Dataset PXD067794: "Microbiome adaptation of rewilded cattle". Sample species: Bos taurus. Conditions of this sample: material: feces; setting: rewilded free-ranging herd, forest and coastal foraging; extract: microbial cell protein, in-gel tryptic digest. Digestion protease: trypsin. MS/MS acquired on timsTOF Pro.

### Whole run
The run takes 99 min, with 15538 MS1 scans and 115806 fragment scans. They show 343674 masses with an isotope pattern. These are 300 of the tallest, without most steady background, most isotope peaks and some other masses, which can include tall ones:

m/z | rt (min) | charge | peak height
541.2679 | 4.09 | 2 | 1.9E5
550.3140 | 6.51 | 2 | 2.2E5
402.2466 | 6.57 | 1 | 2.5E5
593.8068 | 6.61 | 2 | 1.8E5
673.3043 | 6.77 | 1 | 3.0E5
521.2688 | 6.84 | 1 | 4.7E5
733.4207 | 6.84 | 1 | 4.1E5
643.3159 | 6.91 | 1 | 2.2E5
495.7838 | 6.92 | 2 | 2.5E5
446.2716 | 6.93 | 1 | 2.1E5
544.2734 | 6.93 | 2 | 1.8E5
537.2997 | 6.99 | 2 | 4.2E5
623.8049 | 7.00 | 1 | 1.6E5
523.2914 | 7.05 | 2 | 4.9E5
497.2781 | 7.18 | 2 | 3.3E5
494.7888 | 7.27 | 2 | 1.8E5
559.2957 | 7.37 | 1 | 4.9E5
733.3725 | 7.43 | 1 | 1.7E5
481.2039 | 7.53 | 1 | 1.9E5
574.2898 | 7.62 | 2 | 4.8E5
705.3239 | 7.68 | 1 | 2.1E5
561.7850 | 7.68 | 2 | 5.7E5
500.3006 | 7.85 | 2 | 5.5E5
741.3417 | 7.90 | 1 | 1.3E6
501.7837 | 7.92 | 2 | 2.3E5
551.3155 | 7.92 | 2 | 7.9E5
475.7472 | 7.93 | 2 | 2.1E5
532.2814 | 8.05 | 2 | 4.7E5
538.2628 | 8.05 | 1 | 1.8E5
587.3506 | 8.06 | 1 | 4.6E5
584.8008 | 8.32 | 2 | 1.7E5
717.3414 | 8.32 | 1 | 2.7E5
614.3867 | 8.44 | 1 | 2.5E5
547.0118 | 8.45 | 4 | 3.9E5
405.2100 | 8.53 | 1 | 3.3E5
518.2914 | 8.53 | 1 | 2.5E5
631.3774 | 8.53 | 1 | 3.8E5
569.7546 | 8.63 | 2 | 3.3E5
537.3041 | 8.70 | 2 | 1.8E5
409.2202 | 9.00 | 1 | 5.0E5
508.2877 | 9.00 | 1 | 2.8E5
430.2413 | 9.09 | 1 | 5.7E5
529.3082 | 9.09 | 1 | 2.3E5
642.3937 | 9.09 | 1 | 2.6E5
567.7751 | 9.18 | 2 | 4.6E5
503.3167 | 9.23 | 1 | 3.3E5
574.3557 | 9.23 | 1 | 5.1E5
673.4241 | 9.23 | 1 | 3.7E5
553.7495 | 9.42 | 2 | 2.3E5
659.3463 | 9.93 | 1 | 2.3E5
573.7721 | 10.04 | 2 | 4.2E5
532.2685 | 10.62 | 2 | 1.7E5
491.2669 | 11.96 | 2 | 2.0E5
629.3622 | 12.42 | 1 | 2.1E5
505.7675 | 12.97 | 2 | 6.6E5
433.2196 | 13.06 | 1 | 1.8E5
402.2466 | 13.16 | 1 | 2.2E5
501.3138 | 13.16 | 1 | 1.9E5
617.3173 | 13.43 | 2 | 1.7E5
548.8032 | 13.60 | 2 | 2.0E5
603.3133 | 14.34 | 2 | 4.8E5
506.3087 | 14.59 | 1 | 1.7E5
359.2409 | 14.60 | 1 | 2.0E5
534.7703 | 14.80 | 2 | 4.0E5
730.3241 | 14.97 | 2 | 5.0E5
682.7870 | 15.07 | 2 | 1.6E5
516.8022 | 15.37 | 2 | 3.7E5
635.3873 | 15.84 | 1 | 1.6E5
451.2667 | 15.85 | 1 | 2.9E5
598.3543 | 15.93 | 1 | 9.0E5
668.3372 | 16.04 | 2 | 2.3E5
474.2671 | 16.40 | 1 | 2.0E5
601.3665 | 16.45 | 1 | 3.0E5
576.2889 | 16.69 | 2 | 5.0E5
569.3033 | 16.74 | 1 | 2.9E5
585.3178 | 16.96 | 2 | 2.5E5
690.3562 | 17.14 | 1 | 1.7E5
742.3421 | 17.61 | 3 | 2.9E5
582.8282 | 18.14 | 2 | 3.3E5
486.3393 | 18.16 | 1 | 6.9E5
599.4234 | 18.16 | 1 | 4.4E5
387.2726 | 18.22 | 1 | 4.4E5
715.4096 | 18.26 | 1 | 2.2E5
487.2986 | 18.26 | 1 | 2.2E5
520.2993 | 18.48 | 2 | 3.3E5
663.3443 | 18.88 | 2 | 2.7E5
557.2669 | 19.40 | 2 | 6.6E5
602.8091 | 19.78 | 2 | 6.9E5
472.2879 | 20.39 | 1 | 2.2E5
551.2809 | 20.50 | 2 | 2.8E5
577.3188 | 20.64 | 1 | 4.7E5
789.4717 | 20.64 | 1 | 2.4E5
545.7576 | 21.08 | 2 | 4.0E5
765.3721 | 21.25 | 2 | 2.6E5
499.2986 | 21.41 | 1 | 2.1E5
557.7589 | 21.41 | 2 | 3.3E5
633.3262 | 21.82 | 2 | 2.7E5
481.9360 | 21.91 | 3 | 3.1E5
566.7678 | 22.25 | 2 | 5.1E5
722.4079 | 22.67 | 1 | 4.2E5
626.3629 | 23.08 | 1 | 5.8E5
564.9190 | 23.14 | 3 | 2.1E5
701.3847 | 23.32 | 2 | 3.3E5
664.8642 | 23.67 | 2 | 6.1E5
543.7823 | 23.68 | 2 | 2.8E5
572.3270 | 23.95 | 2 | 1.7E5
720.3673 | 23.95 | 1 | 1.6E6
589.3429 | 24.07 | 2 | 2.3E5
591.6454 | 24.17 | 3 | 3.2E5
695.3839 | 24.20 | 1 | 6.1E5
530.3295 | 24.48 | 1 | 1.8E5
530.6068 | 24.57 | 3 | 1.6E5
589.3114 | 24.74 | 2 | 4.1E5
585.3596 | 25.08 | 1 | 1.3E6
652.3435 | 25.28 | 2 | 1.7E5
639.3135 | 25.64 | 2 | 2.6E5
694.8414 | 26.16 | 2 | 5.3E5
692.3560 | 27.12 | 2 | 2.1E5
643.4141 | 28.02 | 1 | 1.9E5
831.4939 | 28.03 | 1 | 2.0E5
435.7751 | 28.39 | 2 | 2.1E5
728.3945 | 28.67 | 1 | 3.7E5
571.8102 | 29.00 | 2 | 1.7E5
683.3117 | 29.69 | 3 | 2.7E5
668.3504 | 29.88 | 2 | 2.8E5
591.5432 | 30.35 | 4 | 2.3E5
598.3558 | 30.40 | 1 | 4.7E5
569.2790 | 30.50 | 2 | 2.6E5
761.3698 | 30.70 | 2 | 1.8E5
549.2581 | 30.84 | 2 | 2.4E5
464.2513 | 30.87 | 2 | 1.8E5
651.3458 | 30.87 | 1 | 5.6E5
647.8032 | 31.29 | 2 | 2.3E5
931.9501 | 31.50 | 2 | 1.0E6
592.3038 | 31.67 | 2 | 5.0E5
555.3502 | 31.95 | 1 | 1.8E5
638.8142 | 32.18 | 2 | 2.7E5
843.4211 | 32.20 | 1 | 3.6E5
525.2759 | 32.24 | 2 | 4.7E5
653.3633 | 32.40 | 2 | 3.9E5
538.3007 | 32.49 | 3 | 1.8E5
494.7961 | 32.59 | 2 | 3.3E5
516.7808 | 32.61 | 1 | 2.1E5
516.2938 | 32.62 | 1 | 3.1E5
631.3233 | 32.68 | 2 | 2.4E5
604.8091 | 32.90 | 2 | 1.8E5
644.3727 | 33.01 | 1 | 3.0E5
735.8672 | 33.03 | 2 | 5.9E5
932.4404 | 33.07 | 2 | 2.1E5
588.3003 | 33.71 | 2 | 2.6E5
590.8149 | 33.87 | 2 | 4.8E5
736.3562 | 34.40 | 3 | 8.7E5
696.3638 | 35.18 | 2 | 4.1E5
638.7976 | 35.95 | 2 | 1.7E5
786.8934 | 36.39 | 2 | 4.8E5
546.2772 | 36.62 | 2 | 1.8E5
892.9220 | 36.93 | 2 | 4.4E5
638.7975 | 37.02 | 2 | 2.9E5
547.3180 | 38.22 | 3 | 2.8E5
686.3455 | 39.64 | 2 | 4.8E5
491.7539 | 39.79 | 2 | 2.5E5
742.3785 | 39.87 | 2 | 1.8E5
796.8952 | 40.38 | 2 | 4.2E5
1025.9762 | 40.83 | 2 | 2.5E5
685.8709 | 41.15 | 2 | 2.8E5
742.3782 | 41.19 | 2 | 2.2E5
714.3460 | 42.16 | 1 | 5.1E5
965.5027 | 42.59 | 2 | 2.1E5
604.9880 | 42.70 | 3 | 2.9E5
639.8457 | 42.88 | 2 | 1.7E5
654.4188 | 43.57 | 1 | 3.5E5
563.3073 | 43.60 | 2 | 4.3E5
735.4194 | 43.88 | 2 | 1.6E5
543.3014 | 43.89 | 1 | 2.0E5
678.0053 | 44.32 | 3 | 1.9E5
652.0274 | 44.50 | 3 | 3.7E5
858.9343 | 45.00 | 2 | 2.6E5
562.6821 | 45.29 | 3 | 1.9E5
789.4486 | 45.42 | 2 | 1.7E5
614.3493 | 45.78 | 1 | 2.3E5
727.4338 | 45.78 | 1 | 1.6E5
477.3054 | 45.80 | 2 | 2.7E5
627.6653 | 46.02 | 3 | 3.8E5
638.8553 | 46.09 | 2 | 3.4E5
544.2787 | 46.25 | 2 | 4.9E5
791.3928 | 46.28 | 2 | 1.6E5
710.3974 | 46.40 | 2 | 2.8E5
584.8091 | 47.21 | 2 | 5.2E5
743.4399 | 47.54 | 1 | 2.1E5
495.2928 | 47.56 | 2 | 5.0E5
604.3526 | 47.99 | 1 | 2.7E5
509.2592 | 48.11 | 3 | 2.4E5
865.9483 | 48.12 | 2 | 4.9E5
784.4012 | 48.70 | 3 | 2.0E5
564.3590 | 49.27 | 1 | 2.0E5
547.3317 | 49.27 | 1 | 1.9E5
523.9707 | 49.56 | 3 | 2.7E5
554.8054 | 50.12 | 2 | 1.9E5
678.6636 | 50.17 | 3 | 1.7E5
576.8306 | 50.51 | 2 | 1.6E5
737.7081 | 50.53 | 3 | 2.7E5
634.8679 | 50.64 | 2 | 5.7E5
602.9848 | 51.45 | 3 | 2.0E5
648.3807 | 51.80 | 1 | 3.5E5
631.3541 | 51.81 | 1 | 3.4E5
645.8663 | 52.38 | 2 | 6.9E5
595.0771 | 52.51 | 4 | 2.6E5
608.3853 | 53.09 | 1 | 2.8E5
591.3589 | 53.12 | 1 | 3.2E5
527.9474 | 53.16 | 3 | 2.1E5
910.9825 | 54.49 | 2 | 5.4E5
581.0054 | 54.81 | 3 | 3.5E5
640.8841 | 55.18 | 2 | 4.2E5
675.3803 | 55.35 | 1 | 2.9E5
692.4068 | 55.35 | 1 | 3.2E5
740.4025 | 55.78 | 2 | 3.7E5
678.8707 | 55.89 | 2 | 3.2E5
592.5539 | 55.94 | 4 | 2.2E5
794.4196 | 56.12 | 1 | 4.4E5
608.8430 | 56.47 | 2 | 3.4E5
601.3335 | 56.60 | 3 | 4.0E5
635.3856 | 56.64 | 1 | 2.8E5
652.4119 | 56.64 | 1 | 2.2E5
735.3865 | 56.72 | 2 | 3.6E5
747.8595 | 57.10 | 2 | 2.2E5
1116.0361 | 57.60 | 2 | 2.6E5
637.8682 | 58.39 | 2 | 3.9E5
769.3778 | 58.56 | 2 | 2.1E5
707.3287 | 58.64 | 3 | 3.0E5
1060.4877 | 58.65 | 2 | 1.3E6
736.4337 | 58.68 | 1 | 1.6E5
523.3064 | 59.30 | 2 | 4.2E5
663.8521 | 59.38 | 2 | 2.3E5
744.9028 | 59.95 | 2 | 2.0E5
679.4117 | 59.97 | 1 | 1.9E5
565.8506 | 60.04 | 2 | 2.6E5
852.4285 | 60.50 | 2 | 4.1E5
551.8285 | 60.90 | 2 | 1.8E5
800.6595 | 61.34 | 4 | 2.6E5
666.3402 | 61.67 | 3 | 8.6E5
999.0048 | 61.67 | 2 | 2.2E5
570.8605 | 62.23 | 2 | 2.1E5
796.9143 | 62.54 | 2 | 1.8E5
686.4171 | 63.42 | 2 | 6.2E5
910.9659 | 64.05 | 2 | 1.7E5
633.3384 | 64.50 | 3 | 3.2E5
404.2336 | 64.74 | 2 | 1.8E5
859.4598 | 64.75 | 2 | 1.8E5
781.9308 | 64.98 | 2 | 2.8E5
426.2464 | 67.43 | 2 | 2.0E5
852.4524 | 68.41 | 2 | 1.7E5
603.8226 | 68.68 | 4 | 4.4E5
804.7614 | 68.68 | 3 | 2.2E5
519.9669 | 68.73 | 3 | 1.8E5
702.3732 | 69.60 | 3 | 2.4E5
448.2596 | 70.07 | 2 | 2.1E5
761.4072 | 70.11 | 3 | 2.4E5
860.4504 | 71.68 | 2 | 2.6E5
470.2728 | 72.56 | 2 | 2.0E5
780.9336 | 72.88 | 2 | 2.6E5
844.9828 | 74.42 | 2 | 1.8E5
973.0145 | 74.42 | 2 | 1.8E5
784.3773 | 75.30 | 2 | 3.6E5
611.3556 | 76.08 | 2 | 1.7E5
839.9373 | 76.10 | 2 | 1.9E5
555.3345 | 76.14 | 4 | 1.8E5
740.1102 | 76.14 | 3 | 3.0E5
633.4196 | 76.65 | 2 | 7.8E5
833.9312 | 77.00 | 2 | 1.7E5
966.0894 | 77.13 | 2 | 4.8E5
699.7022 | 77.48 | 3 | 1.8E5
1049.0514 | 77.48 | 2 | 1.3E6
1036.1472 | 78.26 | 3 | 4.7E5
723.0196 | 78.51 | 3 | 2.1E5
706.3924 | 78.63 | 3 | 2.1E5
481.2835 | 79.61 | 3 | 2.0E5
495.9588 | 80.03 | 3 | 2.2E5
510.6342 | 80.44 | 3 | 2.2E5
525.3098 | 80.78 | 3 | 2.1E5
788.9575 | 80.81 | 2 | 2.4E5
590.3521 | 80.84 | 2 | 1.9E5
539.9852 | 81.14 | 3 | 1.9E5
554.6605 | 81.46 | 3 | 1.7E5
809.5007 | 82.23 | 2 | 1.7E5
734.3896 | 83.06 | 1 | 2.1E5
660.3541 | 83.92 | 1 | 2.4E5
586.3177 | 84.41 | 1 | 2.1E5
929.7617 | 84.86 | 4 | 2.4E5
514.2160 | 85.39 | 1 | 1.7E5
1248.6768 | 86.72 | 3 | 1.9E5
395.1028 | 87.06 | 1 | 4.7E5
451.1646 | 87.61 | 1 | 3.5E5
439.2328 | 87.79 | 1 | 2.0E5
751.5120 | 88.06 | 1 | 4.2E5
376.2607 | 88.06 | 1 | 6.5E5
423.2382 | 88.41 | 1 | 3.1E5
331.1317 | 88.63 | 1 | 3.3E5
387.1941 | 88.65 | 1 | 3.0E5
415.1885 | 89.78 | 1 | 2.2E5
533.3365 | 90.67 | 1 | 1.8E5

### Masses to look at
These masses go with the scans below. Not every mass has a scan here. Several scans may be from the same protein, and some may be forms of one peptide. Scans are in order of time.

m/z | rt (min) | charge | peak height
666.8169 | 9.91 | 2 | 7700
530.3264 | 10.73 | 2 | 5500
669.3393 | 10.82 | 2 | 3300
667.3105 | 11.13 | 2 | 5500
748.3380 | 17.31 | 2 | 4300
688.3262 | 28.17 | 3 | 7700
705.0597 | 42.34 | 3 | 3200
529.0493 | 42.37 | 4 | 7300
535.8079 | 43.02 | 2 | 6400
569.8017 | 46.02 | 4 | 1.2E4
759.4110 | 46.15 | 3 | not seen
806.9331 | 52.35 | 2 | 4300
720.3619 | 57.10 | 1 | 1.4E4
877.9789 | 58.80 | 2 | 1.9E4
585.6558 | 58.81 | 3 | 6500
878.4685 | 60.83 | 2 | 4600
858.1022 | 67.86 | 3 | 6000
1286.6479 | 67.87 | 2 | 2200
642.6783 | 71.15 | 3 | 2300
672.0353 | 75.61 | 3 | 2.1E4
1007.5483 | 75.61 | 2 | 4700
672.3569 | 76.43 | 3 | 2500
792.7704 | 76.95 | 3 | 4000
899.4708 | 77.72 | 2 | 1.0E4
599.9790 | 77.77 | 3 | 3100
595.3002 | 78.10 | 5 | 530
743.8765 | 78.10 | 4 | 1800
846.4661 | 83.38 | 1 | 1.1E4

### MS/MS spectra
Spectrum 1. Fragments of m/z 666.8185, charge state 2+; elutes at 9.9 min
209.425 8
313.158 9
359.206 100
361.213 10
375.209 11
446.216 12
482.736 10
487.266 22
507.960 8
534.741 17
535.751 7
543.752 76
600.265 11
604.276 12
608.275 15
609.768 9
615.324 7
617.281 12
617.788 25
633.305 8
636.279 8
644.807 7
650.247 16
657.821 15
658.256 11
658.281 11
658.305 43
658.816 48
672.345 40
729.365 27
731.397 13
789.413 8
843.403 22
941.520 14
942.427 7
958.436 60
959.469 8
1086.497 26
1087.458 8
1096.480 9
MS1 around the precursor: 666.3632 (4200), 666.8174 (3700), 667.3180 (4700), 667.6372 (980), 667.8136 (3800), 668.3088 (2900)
Peak identities:
ion	m/z
y3+	359.206
y4+	487.266
y5+	615.324
y6+	672.345
y7+	729.365
y8+	843.403
y9+	958.436
y10+	1086.497
y10++	543.752
y11++	617.281
b3+	375.209
b5+	604.276
y10-H2O++	534.741
y11-H2O++	608.275
p-H2O++	657.821
p-NH3++	658.305
Possible identities:
  VFQDNGGQQPSR, 0.99
Protein: Protein-arginine deiminase type-4 (PADI4, E1BCN3)

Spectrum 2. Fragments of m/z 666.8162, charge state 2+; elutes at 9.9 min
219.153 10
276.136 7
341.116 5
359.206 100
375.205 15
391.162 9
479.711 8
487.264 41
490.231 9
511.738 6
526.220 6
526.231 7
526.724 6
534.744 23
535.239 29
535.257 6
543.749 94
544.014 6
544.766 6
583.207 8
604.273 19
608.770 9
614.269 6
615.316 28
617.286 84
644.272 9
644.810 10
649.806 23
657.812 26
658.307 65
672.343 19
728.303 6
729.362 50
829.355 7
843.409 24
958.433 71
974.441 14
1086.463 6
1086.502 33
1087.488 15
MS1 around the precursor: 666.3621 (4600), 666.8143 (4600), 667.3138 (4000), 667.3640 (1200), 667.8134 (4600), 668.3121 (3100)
The same precursor as scan 1 and at about the same time. The peaks in common include that scan's y5+, y6+, y7+, y8+, y9+, y10+, y10++ and y11++.
Peak identities:
ion	m/z
y3+	359.206
y4+	487.264
y5+	615.316
y6+	672.343
y7+	729.362
y8+	843.409
y9+	958.433
y10+	1086.502
y10++	543.749
y11++	617.286
b3+	375.205
b4+	490.231
b5+	604.273
b9+	974.441
y10-H2O++	534.744
y10-NH3++	535.239
y11-NH3++	608.770
b6-NH3+	644.272
b8-NH3+	829.355
a2+	219.153
p-H2O++	657.812
p-NH3++	658.307
internal FQ	276.136
internal FQD	391.162
Possible identities:
  VFQDNGGQQPSR, 0.99
Protein: Protein-arginine deiminase type-4 (PADI4, E1BCN3)

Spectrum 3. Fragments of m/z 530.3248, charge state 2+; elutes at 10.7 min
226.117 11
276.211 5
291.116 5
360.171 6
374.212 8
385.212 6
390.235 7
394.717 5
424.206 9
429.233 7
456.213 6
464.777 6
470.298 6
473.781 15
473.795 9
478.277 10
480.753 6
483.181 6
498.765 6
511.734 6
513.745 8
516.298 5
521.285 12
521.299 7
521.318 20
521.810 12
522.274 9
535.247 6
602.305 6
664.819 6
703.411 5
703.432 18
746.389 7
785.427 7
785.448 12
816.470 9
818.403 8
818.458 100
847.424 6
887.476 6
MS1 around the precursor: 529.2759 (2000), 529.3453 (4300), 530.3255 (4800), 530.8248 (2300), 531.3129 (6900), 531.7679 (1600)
Peak identities:
ion	m/z
y3+	390.235
y6+	703.432
y7+	818.458
y8++	473.781
b4+	470.298
b7+	785.448
y8-H2O++	464.777
p-H2O++	521.318
p-NH3++	521.810
internal DILS	429.233
Possible identities:
  IKDILSDKK, 0.99
Protein: Protein-arginine deiminase type-4 (PADI4, E1BCN3)

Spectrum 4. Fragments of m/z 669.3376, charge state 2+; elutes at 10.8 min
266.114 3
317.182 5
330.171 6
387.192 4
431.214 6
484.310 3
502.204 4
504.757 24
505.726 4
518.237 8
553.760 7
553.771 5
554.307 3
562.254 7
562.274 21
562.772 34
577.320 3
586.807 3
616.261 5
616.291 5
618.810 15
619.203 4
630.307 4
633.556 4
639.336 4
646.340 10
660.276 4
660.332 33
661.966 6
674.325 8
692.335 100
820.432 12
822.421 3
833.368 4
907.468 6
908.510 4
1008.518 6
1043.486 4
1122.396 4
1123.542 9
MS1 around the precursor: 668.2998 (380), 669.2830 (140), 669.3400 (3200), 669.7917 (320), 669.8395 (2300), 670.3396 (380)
Peak identities:
ion	m/z
y6+	692.335
y7+	820.432
y8+	907.468
y9+	1008.518
y9++	504.757
y10+	1123.542
y10++	562.274
b3+	330.171
b4+	431.214
b5+	518.237
b6+	646.340
y6-H2O+	674.325
y10-NH3++	553.760
p-H2O++	660.332
internal TSK	317.182
Possible identities:
  LTDTSKYTGSHK, 0.90
Protein: Tubulin polymerization-promoting protein family member 3 (TPPP3, Q3ZCC8)

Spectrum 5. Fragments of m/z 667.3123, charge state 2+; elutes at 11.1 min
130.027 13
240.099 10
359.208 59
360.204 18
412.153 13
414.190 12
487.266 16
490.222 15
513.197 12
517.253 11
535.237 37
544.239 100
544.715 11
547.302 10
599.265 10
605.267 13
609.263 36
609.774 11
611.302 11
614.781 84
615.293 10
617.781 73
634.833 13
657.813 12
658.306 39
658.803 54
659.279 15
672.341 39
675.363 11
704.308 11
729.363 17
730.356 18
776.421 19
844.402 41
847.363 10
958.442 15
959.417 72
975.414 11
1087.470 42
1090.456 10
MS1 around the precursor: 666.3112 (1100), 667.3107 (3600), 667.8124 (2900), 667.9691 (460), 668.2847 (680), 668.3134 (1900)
Compared with scan 1, the neutral mass is about 0.99 Da heavier. The peaks in common include scan 1's y3+, y4+, y6+ and y7+. Moved by the same mass, divided by the ion's charge: that scan's b5+ to 605.267, y8+ to 844.402, y9+ to 959.417, y10+ to 1087.470, y10++ to 544.239.
Peak identities:
ion	m/z
y3+	359.208
y4+	487.266
y6+	672.341
y7+	729.363
y8+	844.402
y9+	959.417
y10+	1087.470
y10++	544.239
y11++	617.781
b4+	490.222
b5+	605.267
b8+	847.363
b9+	975.414
y8-NH3++	414.190
y10-H2O++	535.237
y11-NH3++	609.263
p-H2O++	658.306
p-NH3++	658.803
Possible identities:
  VFQDN(+0.98)GGQQPSR, 0.98
Protein: Protein-arginine deiminase type-4 (PADI4, E1BCN3)

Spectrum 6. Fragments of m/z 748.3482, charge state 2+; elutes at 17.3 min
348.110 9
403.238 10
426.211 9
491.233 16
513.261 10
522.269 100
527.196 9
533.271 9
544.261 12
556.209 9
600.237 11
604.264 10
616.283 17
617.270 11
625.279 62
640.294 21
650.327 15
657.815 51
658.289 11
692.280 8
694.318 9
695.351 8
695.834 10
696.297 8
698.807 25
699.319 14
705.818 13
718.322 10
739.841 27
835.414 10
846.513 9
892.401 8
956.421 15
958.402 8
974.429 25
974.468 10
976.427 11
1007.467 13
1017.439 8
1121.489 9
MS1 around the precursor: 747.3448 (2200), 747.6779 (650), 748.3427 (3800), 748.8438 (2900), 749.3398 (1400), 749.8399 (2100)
Against scan 1, this peptide measures about 163.06 Da heavier. Shared peaks include that scan's b5+. Moved by the same mass, divided by the ion's charge: scan 1's y3+ to 522.269 (y4+ here), y4+ to 650.327 (y5+ here), y6+ to 835.414 (y7+ here), y9+ to 1121.489 (y10+ here), y10++ to 625.279 (y11++ here).
Peak identities:
ion	m/z
y4+	522.269
y5+	650.327
y7+	835.414
y10+	1121.489
y11++	625.279
y12++	698.807
b5+	604.264
b7+	718.322
b9+	974.429
b12++	657.815
y11-H2O++	616.283
b9-H2O+	956.421
p-NH3++	739.841
Possible identities:
  VFQDNGGQQPSRY, 0.98
Protein: Protein-arginine deiminase type-4 (PADI4, E1BCN3)

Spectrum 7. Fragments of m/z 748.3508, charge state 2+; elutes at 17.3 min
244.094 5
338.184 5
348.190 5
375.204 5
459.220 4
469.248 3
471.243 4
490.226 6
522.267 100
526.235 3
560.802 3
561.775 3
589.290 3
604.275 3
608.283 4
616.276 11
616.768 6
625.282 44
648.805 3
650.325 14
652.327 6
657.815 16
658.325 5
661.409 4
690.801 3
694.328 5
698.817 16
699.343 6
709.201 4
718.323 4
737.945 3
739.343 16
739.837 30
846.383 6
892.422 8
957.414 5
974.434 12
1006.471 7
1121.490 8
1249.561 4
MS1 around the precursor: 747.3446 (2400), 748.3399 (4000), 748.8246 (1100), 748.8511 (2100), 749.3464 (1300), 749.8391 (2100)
Same precursor as scan 6 and at about the same time. Shared peaks include scan 6's b7+, b9+, b12++, y4+, y5+, y10+, y11++ and y12++.
Peak identities:
ion	m/z
y2+	338.184
y4+	522.267
y5+	650.325
y8+	892.422
y9+	1006.471
y10+	1121.490
y11+	1249.561
y11++	625.282
y12++	698.817
b3+	375.204
b4+	490.226
b5+	604.275
b7+	718.323
b8+	846.383
b9+	974.434
b12++	657.815
y11-H2O++	616.276
y11-NH3++	616.768
b9-NH3+	957.414
b12-H2O++	648.805
p-H2O++	739.343
p-NH3++	739.837
internal QD	244.094
Possible identities:
  VFQDNGGQQPSRY, 0.99
Protein: Protein-arginine deiminase type-4 (PADI4, E1BCN3)

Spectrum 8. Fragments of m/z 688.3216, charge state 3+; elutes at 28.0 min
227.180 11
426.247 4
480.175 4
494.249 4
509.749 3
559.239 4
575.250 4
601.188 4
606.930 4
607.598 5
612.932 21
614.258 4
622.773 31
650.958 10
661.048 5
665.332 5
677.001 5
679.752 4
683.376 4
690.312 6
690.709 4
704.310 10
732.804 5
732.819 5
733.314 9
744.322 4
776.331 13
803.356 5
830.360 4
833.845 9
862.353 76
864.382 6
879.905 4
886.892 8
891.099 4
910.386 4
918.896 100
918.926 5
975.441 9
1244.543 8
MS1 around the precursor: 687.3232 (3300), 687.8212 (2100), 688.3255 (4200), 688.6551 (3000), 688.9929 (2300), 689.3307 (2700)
Peak identities:
ion	m/z
y6+	803.356
y10+	1244.543
y10++	622.773
y11++	704.310
y12++	732.819
y13++	776.331
y14++	833.845
y15++	862.353
y16++	918.896
y16+++	612.932
y17++	975.441
y10-NH3++	614.258
y15-CH4SO++	830.360
y16-NH3++	910.386
y12++ M+1	733.314
Possible identities:
  ILIGDSGYPSQESQEM(+15.99)HR, 0.99
Protein: Protein-arginine deiminase type-4 (PADI4, E1BCN3)

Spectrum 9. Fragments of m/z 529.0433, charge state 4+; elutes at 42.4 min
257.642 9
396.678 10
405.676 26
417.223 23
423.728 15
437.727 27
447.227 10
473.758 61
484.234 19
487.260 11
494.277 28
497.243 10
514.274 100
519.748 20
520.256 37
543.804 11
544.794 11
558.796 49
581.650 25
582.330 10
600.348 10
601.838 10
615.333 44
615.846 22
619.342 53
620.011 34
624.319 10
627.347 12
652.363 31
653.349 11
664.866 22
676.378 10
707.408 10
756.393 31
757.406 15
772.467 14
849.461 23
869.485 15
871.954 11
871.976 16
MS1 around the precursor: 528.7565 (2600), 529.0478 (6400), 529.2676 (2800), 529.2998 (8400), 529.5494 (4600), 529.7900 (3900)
Peak identities:
ion	m/z
y4+	417.223
y5+	514.274
y5++	257.642
y6+	627.347
y7+	756.393
y8+	869.485
y12++	652.363
y16++	871.976
y16+++	581.650
y17+++	619.342
y5-NH3+	497.243
Possible identities:
  SAVLGPERPSHLLELPGGQR, 0.90
Protein: Protein-arginine deiminase type-4 (PADI4, E1BCN3)

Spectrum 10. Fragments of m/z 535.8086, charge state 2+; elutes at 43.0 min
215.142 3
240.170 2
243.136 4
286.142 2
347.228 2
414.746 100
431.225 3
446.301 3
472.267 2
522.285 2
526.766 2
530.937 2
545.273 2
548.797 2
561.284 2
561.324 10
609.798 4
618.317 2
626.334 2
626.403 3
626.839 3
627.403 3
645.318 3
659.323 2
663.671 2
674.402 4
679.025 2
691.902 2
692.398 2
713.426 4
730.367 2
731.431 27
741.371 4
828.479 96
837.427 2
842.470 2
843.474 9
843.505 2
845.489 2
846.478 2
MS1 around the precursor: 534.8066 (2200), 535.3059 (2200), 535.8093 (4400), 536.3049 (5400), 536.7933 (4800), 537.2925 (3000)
Peak identities:
ion	m/z
y3+	347.228
y4+	446.301
y5+	561.324
y6+	674.402
y7+	731.431
y8+	828.479
y8++	414.746
b2+	243.136
y7-H2O+	713.426
a2+	215.142
internal GLD	286.142
Possible identities:
  LEPGLDVSLK, 0.99
Protein: Protein-arginine deiminase type-4 (PADI4, E1BCN3)

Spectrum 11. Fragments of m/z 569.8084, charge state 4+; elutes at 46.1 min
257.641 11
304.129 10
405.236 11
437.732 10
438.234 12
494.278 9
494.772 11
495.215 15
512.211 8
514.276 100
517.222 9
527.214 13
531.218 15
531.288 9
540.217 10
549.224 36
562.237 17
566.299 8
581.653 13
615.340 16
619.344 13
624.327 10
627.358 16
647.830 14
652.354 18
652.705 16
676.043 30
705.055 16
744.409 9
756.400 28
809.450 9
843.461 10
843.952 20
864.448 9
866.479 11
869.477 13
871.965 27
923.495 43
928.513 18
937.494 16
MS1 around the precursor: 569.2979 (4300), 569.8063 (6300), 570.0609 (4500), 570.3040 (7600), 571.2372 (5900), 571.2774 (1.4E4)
Against scan 9, the neutral mass is about 163.06 Da heavier. Shared peaks include scan 9's y5++, y6+, y7+, y8+, y12++, y16++, y16+++ and y17+++.
Peak identities:
ion	m/z
y5+	514.276
y5++	257.641
y6+	627.358
y7+	756.400
y8+	869.477
y12++	652.354
y15++	843.461
y16++	871.965
y16+++	581.653
y17++	928.513
y17+++	619.344
y19+++	676.043
y20+++	705.055
b12++	647.830
b3-H2O+	304.129
Possible identities:
  YSAVLGPERPSHLLELPGGQR, 0.99
Protein: Protein-arginine deiminase type-4 (PADI4, E1BCN3)

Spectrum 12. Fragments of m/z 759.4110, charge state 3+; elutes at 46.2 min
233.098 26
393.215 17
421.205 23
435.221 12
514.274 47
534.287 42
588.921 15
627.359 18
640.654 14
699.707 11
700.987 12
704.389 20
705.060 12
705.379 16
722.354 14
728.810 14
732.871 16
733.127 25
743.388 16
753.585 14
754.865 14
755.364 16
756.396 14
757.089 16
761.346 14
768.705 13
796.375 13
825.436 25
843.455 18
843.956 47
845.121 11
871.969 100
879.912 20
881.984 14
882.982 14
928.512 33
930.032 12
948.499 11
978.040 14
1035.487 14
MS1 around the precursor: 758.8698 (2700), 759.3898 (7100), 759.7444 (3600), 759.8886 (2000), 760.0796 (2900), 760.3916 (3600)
The same neutral mass as scan 11, in a different charge state and at about the same time. The peaks in common include scan 11's y5+, y6+, y7+, y15++, y16++, y17++ and y20+++.
Peak identities:
ion	m/z
y5+	514.274
y6+	627.359
y7+	756.396
y15++	843.455
y16++	871.969
y17++	928.512
y18++	978.040
y20+++	705.060
b4+	421.205
b5+	534.287
b15++	825.436
b16++	881.984
a4+	393.215
Possible identities:
  YSAVLGPERPSHLLELPGGQR, 0.90
Protein: Protein-arginine deiminase type-4 (PADI4, E1BCN3)

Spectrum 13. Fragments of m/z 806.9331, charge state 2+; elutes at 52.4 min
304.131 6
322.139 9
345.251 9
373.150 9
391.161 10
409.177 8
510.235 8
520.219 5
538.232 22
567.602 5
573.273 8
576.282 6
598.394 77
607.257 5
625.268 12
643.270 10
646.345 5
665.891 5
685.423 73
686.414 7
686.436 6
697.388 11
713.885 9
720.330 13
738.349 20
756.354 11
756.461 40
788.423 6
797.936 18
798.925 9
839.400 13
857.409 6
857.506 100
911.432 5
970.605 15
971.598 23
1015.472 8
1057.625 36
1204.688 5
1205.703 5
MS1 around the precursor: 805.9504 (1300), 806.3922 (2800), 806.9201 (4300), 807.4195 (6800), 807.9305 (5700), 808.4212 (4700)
Peak identities:
ion	m/z
y3+	345.251
y6+	598.394
y7+	685.423
y8+	756.461
y9+	857.506
y10+	970.605
y11+	1057.625
y12+	1204.688
b3+	322.139
b4+	409.177
b6+	643.270
b7+	756.354
b8+	857.409
b10+	1015.472
b3-H2O+	304.131
b4-H2O+	391.161
b5-H2O+	538.232
b6-H2O+	625.268
b7-H2O+	738.349
b8-H2O+	839.400
p-H2O++	797.936
Possible identities:
  GYTSFSITASPGVVVK, 0.99
Protein: Protein-arginine deiminase type-4 (PADI4, E1BCN3)

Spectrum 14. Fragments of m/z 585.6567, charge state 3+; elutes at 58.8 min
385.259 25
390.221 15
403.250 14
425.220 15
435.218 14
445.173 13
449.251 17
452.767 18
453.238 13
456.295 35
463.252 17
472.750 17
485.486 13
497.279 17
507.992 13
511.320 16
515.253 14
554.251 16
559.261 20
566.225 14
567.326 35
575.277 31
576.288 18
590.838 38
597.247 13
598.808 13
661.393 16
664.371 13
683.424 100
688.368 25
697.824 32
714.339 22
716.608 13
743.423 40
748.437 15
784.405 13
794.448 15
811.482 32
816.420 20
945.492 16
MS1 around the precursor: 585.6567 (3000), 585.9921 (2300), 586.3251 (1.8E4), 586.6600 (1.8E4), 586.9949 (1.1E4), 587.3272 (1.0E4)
Peak identities:
ion	m/z
y3+	385.259
y4+	456.295
y6+	683.424
y7+	811.482
y11++	590.838
y12++	664.371
b5+	575.277
b6+	688.368
b8+	816.420
y5-NH3+	567.326
y7-NH3+	794.448
y9-NH3++	497.279
Possible identities:
  ALQDFLGAQQVQAPLR, 0.99
Protein: Protein-arginine deiminase type-4 (PADI4, E1BCN3)

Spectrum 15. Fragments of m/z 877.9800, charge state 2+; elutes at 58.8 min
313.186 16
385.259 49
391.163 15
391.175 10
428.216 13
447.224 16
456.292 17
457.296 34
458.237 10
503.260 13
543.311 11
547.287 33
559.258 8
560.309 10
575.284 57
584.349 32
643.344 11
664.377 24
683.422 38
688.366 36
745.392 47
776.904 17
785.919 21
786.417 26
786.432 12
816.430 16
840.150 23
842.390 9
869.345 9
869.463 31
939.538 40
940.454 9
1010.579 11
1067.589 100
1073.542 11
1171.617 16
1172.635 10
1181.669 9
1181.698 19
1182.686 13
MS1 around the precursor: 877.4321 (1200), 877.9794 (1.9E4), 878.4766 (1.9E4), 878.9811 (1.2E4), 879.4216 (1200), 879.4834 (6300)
Same neutral mass as scan 14, at another charge and at about the same time. The peaks in common include scan 14's b5+, b6+, b8+, y3+, y4+, y6+ and y12++.
Peak identities:
ion	m/z
y3+	385.259
y4+	456.292
y5+	584.349
y6+	683.422
y8+	939.538
y9+	1010.579
y10+	1067.589
y12++	664.377
y14++	785.919
b3+	313.186
b4+	428.216
b5+	575.284
b6+	688.366
b7+	745.392
b8+	816.430
b11+	1171.617
y14-H2O++	776.904
a5+	547.287
p-NH3++	869.463
internal QDF	391.163
y14++ M+1	786.417
Possible identities:
  ALQDFLGAQQVQAPLR, 0.99
Protein: Protein-arginine deiminase type-4 (PADI4, E1BCN3)

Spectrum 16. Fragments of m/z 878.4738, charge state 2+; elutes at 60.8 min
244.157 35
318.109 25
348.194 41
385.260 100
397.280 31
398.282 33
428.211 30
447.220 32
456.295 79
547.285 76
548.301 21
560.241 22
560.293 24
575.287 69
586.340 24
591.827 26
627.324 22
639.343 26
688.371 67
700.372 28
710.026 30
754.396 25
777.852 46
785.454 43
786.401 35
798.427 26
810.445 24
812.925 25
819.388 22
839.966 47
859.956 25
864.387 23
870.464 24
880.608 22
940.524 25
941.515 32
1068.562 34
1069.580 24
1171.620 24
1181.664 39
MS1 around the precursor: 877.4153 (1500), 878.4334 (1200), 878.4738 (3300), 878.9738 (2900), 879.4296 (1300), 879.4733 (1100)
Compared with scan 14, the neutral mass is about 0.98 Da heavier. Shared peaks include scan 14's b5+, b6+, y3+ and y4+.
Peak identities:
ion	m/z
y3+	385.260
y4+	456.295
y8+	940.524
y10+	1068.562
y11+	1181.664
y14++	786.401
b4+	428.211
b5+	575.287
b6+	688.371
b11+	1171.620
b8-H2O+	798.427
Possible identities:
  ALQDFLGAQQVQ(+0.98)APLR, 0.55
  ALQDFLGAQQ(+0.98)VQAPLR, 0.20
  ALQDFLGAQ(+0.98)QVQAPLR, 0.20
The peaks do not settle the modification site.
Protein: Protein-arginine deiminase type-4 (PADI4, E1BCN3)

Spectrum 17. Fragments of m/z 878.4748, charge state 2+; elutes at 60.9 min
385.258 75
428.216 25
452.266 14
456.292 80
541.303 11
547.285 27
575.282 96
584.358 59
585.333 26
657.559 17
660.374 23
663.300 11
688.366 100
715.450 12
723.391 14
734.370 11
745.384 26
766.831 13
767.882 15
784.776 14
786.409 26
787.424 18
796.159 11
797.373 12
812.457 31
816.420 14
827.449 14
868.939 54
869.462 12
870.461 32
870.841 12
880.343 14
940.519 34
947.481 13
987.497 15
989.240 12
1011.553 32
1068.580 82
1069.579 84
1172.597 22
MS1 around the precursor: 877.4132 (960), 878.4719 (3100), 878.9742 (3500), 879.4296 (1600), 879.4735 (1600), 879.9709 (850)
Relative to scan 14, this peptide measures about 0.99 Da heavier. Shared peaks include that scan's b5+, b6+, b8+, y3+ and y4+. Shifted by that mass: scan 14's y7+ to 812.457.
Peak identities:
ion	m/z
y3+	385.258
y4+	456.292
y5+	584.358
y7+	812.457
y8+	940.519
y9+	1011.553
y10+	1068.580
y14++	786.409
b4+	428.216
b5+	575.282
b6+	688.366
b7+	745.384
b8+	816.420
b11+	1172.597
a5+	547.285
a6+	660.374
p-H2O++	869.462
y10+ M+1	1069.579
Possible identities:
  ALQDFLGAQQ(+0.98)VQAPLR, 0.60
  ALQDFLGAQQVQ(+0.98)APLR, 0.35
The peaks do not settle the modification site.
Protein: Protein-arginine deiminase type-4 (PADI4, E1BCN3)

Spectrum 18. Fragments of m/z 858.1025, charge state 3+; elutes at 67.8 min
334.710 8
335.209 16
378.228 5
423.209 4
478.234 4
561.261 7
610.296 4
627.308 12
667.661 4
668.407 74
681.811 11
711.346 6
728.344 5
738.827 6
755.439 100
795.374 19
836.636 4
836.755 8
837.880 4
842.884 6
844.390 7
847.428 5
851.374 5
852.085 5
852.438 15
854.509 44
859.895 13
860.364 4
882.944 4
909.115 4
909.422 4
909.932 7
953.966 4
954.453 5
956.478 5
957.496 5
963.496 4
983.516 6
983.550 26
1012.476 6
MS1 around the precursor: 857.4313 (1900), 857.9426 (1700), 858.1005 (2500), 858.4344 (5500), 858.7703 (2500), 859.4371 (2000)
Peak identities:
ion	m/z
y6+	668.407
y6++	334.710
y7+	755.439
y7++	378.228
y8+	854.509
y9+	983.550
b7+	627.308
b10+	956.478
p-H2O+++	852.085
Possible identities:
  GPQTGSVTDLDSFGNLEVSPPVTVR, 0.90
Protein: Protein-arginine deiminase type-4 (PADI4, E1BCN3)

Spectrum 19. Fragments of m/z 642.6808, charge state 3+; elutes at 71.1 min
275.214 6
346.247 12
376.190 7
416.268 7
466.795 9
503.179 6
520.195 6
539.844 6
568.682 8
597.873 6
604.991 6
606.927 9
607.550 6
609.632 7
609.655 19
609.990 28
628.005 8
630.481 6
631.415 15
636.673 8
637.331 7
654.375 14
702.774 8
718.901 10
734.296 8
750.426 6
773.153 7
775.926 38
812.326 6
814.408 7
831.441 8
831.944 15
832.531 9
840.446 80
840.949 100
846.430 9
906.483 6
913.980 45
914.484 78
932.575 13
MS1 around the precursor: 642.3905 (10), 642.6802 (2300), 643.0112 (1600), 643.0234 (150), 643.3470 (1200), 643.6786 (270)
Peak identities:
ion	m/z
y3+	346.247
y6+	631.415
y8++	416.268
y9+	932.575
y9++	466.795
y12++	654.375
y13++	718.901
y14++	775.926
y15++	840.446
y16++	913.980
y16+++	609.655
b3+	376.190
b6+	734.296
y15-H2O++	831.441
y15-NH3++	831.944
p-H2O+++	636.673
y16+++ M+1	609.990
y15++ M+1	840.949
y16++ M+1	914.484
Possible identities:
  VFENEDFLTSLTALAKK, 0.99
Protein: Protein-arginine deiminase type-4 (PADI4, E1BCN3)

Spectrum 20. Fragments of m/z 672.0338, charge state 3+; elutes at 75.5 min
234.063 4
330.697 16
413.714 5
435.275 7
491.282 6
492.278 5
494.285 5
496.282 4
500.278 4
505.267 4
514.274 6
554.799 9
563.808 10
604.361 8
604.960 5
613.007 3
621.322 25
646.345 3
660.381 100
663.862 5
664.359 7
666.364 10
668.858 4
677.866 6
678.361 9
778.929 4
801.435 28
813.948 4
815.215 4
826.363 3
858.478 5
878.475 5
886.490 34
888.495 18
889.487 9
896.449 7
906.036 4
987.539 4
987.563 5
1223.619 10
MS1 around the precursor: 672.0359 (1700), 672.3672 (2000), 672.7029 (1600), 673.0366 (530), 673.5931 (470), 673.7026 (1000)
Peak identities:
ion	m/z
y3+	435.275
y5+	660.381
y5++	330.697
y7+	888.495
y8+	987.563
y8++	494.285
y13++	801.435
y15++	886.490
b9++	514.274
b10++	563.808
b11++	621.322
b12++	677.866
b5-H2O+	496.282
b8-H2O+	896.449
b9-H2O++	505.267
b10-H2O++	554.799
b11-H2O+	1223.619
b12-H2O++	668.858
p-NH3+++	666.364
b12++ M+1	678.361
Possible identities:
  ELGLTERDIVDIPQLFR, 0.90
Protein: Protein-arginine deiminase type-4 (PADI4, E1BCN3)

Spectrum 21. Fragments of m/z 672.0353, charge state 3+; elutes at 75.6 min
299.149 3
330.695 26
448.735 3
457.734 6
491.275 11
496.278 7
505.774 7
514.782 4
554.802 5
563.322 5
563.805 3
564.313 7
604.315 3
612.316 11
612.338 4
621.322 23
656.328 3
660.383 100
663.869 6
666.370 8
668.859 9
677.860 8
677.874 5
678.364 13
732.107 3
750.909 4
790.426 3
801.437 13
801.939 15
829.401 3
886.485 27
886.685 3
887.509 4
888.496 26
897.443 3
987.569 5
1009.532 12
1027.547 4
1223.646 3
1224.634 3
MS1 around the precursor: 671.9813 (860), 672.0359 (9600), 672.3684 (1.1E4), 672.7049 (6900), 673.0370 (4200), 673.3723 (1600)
Same precursor as scan 20 and at about the same time. Shared peaks include scan 20's b11++, b12++, y5+, y5++, y7+, y8+, y13++ and y15++.
Peak identities:
ion	m/z
y4+	563.322
y5+	660.383
y5++	330.695
y7+	888.496
y8+	987.569
y12++	750.909
y13++	801.437
y15++	886.485
b8++	457.734
b9+	1027.547
b10++	563.805
b11++	621.322
b12++	677.860
b14++	790.426
y11-NH3++	677.874
b5-H2O+	496.278
b8-NH3+	897.443
b8-H2O++	448.735
b9-H2O+	1009.532
b10-H2O++	554.802
b11-H2O+	1223.646
b11-NH3+	1224.634
b11-H2O++	612.316
b12-H2O++	668.859
p-NH3+++	666.370
b12++ M+1	678.364
y13++ M+1	801.939
Possible identities:
  ELGLTERDIVDIPQLFR, 0.99
Protein: Protein-arginine deiminase type-4 (PADI4, E1BCN3)

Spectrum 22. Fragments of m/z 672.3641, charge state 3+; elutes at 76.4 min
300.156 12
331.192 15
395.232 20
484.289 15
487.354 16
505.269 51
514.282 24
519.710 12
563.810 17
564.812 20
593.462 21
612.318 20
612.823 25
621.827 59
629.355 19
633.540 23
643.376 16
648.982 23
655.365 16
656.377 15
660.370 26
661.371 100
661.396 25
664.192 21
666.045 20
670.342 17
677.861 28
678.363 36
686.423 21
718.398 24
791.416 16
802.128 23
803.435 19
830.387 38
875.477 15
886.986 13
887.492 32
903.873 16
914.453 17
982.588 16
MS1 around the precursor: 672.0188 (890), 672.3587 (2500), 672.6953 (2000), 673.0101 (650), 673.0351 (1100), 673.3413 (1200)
Peak identities:
ion	m/z
y5+	661.371
y5++	331.192
y15++	886.986
y16+++	629.355
b3+	300.156
b5+	514.282
b8+	914.453
b10++	563.810
b12++	677.861
y11-NH3++	678.363
b4-H2O+	395.232
b9-H2O++	505.269
b11-H2O++	612.318
internal RDIV	484.289
b11-H2O++ M+1	612.823
Possible identities:
  ELGLTERDIVDIPQ(+0.98)LFR, 0.30
Protein: Protein-arginine deiminase type-4 (PADI4, E1BCN3), if the peptide is right

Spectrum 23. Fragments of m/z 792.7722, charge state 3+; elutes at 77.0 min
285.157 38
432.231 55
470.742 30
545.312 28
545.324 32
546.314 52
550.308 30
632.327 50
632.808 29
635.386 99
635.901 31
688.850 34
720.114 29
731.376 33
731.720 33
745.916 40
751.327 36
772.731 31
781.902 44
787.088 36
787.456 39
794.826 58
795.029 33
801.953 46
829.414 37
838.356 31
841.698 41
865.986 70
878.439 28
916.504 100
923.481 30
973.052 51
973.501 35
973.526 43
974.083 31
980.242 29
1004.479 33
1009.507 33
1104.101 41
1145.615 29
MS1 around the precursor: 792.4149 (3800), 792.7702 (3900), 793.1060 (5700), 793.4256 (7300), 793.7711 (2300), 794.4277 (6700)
Peak identities:
ion	m/z
y12++	632.327
y15++	801.953
y16++	865.986
y17++	916.504
y18++	973.052
b3+	285.157
b4+	432.231
b5+	545.312
b11++	635.386
p-NH3+++	787.088
Possible identities:
  VANFITQILLRPGASDLTGSFR, 0.90
Protein: Dolichol-phosphate mannosyltransferase subunit 1 (DPM1, Q1JQ93)

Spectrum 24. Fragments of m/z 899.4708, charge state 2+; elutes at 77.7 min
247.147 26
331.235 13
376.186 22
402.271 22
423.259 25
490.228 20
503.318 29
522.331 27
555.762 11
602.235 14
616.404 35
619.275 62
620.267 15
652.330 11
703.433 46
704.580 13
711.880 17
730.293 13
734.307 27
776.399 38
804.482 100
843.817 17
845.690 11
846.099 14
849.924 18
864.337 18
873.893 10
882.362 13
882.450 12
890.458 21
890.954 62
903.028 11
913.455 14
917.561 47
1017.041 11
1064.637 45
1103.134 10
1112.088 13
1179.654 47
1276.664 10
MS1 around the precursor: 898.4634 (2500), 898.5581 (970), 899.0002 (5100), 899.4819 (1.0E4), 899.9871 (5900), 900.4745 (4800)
Relative to scan 19, the neutral mass is about 128.09 Da lighter. The peaks in common include scan 19's b3+ and b6+. Moved by the same mass, divided by the ion's charge: scan 19's y6+ to 503.318 (y5+ here), y9+ to 804.482 (y8+ here), y14++ to 711.880 (y13++ here), y15++ to 776.399 (y14++ here), y16++ to 849.924 (y15++ here).
Peak identities:
ion	m/z
y3+	331.235
y4+	402.271
y5+	503.318
y6+	616.404
y7+	703.433
y8+	804.482
y9+	917.561
y10+	1064.637
y11+	1179.654
y13++	711.880
y14++	776.399
y15++	849.924
b2+	247.147
b3+	376.186
b4+	490.228
b5+	619.275
b6+	734.307
b5-NH3+	602.235
b7-NH3+	864.337
p-H2O++	890.458
p-NH3++	890.954
Possible identities:
  VFENEDFLTSLTALAK, 0.99
Protein: Protein-arginine deiminase type-4 (PADI4, E1BCN3)

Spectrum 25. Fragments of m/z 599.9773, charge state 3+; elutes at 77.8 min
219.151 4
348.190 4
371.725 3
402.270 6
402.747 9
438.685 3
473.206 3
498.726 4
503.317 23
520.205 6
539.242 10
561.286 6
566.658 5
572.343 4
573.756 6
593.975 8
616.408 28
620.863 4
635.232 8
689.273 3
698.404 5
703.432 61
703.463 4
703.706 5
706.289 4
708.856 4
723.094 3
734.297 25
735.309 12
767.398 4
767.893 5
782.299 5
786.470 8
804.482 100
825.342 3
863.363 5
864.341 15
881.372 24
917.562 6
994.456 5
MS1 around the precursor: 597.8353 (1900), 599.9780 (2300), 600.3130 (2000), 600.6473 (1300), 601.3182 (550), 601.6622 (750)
Same neutral mass as scan 24, in a different charge state and at about the same time. Shared peaks include scan 24's b6+, y4+, y5+, y6+, y7+, y8+ and y9+.
Peak identities:
ion	m/z
y4+	402.270
y5+	503.317
y6+	616.408
y7+	703.432
y8+	804.482
y8++	402.747
y9+	917.562
b6+	734.297
b7+	881.372
b8+	994.456
y8-H2O+	786.470
y14-H2O++	767.398
y14-NH3++	767.893
b4-NH3+	473.206
b7-H2O+	863.363
b7-NH3+	864.341
a2+	219.151
a3+	348.190
p-H2O+++	593.975
internal FENE	520.205
Possible identities:
  VFENEDFLTSLTALAK, 0.90
Protein: Protein-arginine deiminase type-4 (PADI4, E1BCN3)

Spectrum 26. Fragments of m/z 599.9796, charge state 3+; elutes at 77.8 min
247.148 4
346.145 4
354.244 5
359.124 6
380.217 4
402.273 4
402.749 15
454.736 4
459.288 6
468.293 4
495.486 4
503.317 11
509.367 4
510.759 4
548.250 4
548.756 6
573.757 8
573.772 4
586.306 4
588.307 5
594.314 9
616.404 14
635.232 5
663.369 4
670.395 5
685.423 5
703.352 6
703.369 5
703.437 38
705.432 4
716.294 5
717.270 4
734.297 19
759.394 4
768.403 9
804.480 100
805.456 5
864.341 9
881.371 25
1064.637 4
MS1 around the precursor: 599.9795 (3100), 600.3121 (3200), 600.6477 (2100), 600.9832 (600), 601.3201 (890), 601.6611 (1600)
The same precursor as scan 25 and at about the same time. Shared peaks include that scan's b6+, b7+, y4+, y5+, y6+, y7+, y8+ and y8++.
Peak identities:
ion	m/z
y4+	402.273
y5+	503.317
y6+	616.404
y7+	703.437
y8+	804.480
y8++	402.749
y9++	459.288
y10+	1064.637
b2+	247.148
b6+	734.297
b7+	881.371
y7-H2O+	685.423
y13-NH3++	703.369
b6-H2O+	716.294
b6-NH3+	717.270
b7-NH3+	864.341
p-NH3+++	594.314
internal NED	359.124
Possible identities:
  VFENEDFLTSLTALAK, 0.99
Protein: Protein-arginine deiminase type-4 (PADI4, E1BCN3)

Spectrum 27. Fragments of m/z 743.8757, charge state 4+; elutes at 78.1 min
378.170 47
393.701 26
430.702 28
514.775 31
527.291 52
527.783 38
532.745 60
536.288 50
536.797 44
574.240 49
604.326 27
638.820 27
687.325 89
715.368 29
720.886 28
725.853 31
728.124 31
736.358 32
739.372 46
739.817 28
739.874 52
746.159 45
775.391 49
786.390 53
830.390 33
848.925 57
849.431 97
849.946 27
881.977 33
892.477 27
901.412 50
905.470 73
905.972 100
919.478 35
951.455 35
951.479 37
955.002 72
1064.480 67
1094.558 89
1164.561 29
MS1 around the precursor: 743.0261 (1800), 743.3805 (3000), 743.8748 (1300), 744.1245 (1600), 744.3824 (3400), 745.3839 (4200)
Peak identities:
ion	m/z
y4+	574.240
y5+	687.325
y6+	786.390
y6++	393.701
y7+	901.412
y8+	1064.480
y8++	532.745
y10++	638.820
y15++	951.455
b6+	715.368
b7+	830.390
b9++	536.288
b13++	775.391
b14++	848.925
b15++	905.470
b16++	955.002
b9-NH3++	527.783
p-H2O++++	739.372
b14++ M+1	849.431
b15++ M+1	905.972
Possible identities:
  RPWFAGDKLTYVDFLVYDVLDM(+15.99)HR, 0.90
Protein: Glutathione S-transferase Mu 1 (GSTM1, Q9N0V4)

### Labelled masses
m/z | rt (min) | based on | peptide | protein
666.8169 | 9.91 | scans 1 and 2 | VFQDNGGQQPSR | PADI4
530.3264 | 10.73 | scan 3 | IKDILSDKK | PADI4
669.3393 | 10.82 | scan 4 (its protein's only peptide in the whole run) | LTDTSKYTGSHK | TPPP3 (rests on one peptide)
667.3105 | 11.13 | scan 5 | VFQDN(+0.98)GGQQPSR | PADI4
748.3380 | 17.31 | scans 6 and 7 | VFQDNGGQQPSRY | PADI4
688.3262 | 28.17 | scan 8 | ILIGDSGYPSQESQEM(+15.99)HR | PADI4
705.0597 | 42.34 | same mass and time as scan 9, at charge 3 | SAVLGPERPSHLLELPGGQR | PADI4
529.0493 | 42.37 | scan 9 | SAVLGPERPSHLLELPGGQR | PADI4
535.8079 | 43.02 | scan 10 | LEPGLDVSLK | PADI4
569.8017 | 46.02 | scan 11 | YSAVLGPERPSHLLELPGGQR | PADI4
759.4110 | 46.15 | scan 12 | YSAVLGPERPSHLLELPGGQR | PADI4
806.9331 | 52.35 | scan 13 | GYTSFSITASPGVVVK | PADI4
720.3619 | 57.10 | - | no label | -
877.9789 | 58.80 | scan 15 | ALQDFLGAQQVQAPLR | PADI4
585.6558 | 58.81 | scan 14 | ALQDFLGAQQVQAPLR | PADI4
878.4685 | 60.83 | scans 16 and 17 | ALQDFLGAQQ(+0.98)VQAPLR (site uncertain) | PADI4
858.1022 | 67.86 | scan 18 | GPQTGSVTDLDSFGNLEVSPPVTVR | PADI4
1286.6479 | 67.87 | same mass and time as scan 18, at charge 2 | GPQTGSVTDLDSFGNLEVSPPVTVR | PADI4
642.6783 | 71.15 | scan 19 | VFENEDFLTSLTALAKK | PADI4
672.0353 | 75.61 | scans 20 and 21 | ELGLTERDIVDIPQLFR | PADI4
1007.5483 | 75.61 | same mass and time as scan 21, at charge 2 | ELGLTERDIVDIPQLFR | PADI4
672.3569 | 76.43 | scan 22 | ELGLTERDIVDIPQ(+0.98)LFR (only a guess) | PADI4, if the peptide is right
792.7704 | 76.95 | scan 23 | VANFITQILLRPGASDLTGSFR | DPM1
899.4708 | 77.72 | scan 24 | VFENEDFLTSLTALAK | PADI4
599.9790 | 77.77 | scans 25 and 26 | VFENEDFLTSLTALAK | PADI4
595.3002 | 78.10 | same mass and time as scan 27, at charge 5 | RPWFAGDKLTYVDFLVYDVLDM(+15.99)HR | GSTM1
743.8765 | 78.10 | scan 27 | RPWFAGDKLTYVDFLVYDVLDM(+15.99)HR | GSTM1
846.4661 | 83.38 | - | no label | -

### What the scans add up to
- Scans 1, 2, 3, 5, 6, 7, 8, 9, 10, 11, 12, 13, 14, 15, 16, 17, 18, 19, 20, 21, 24, 25 and 26: 13 peptides of Protein-arginine deiminase type-4 (PADI4, E1BCN3). These scans cover residues 117-132, 151-160, 293-325, 393-409, 475-499, 508-541, 606-614 and 636-652 of its 747 residues. Scan 22 may belong here too.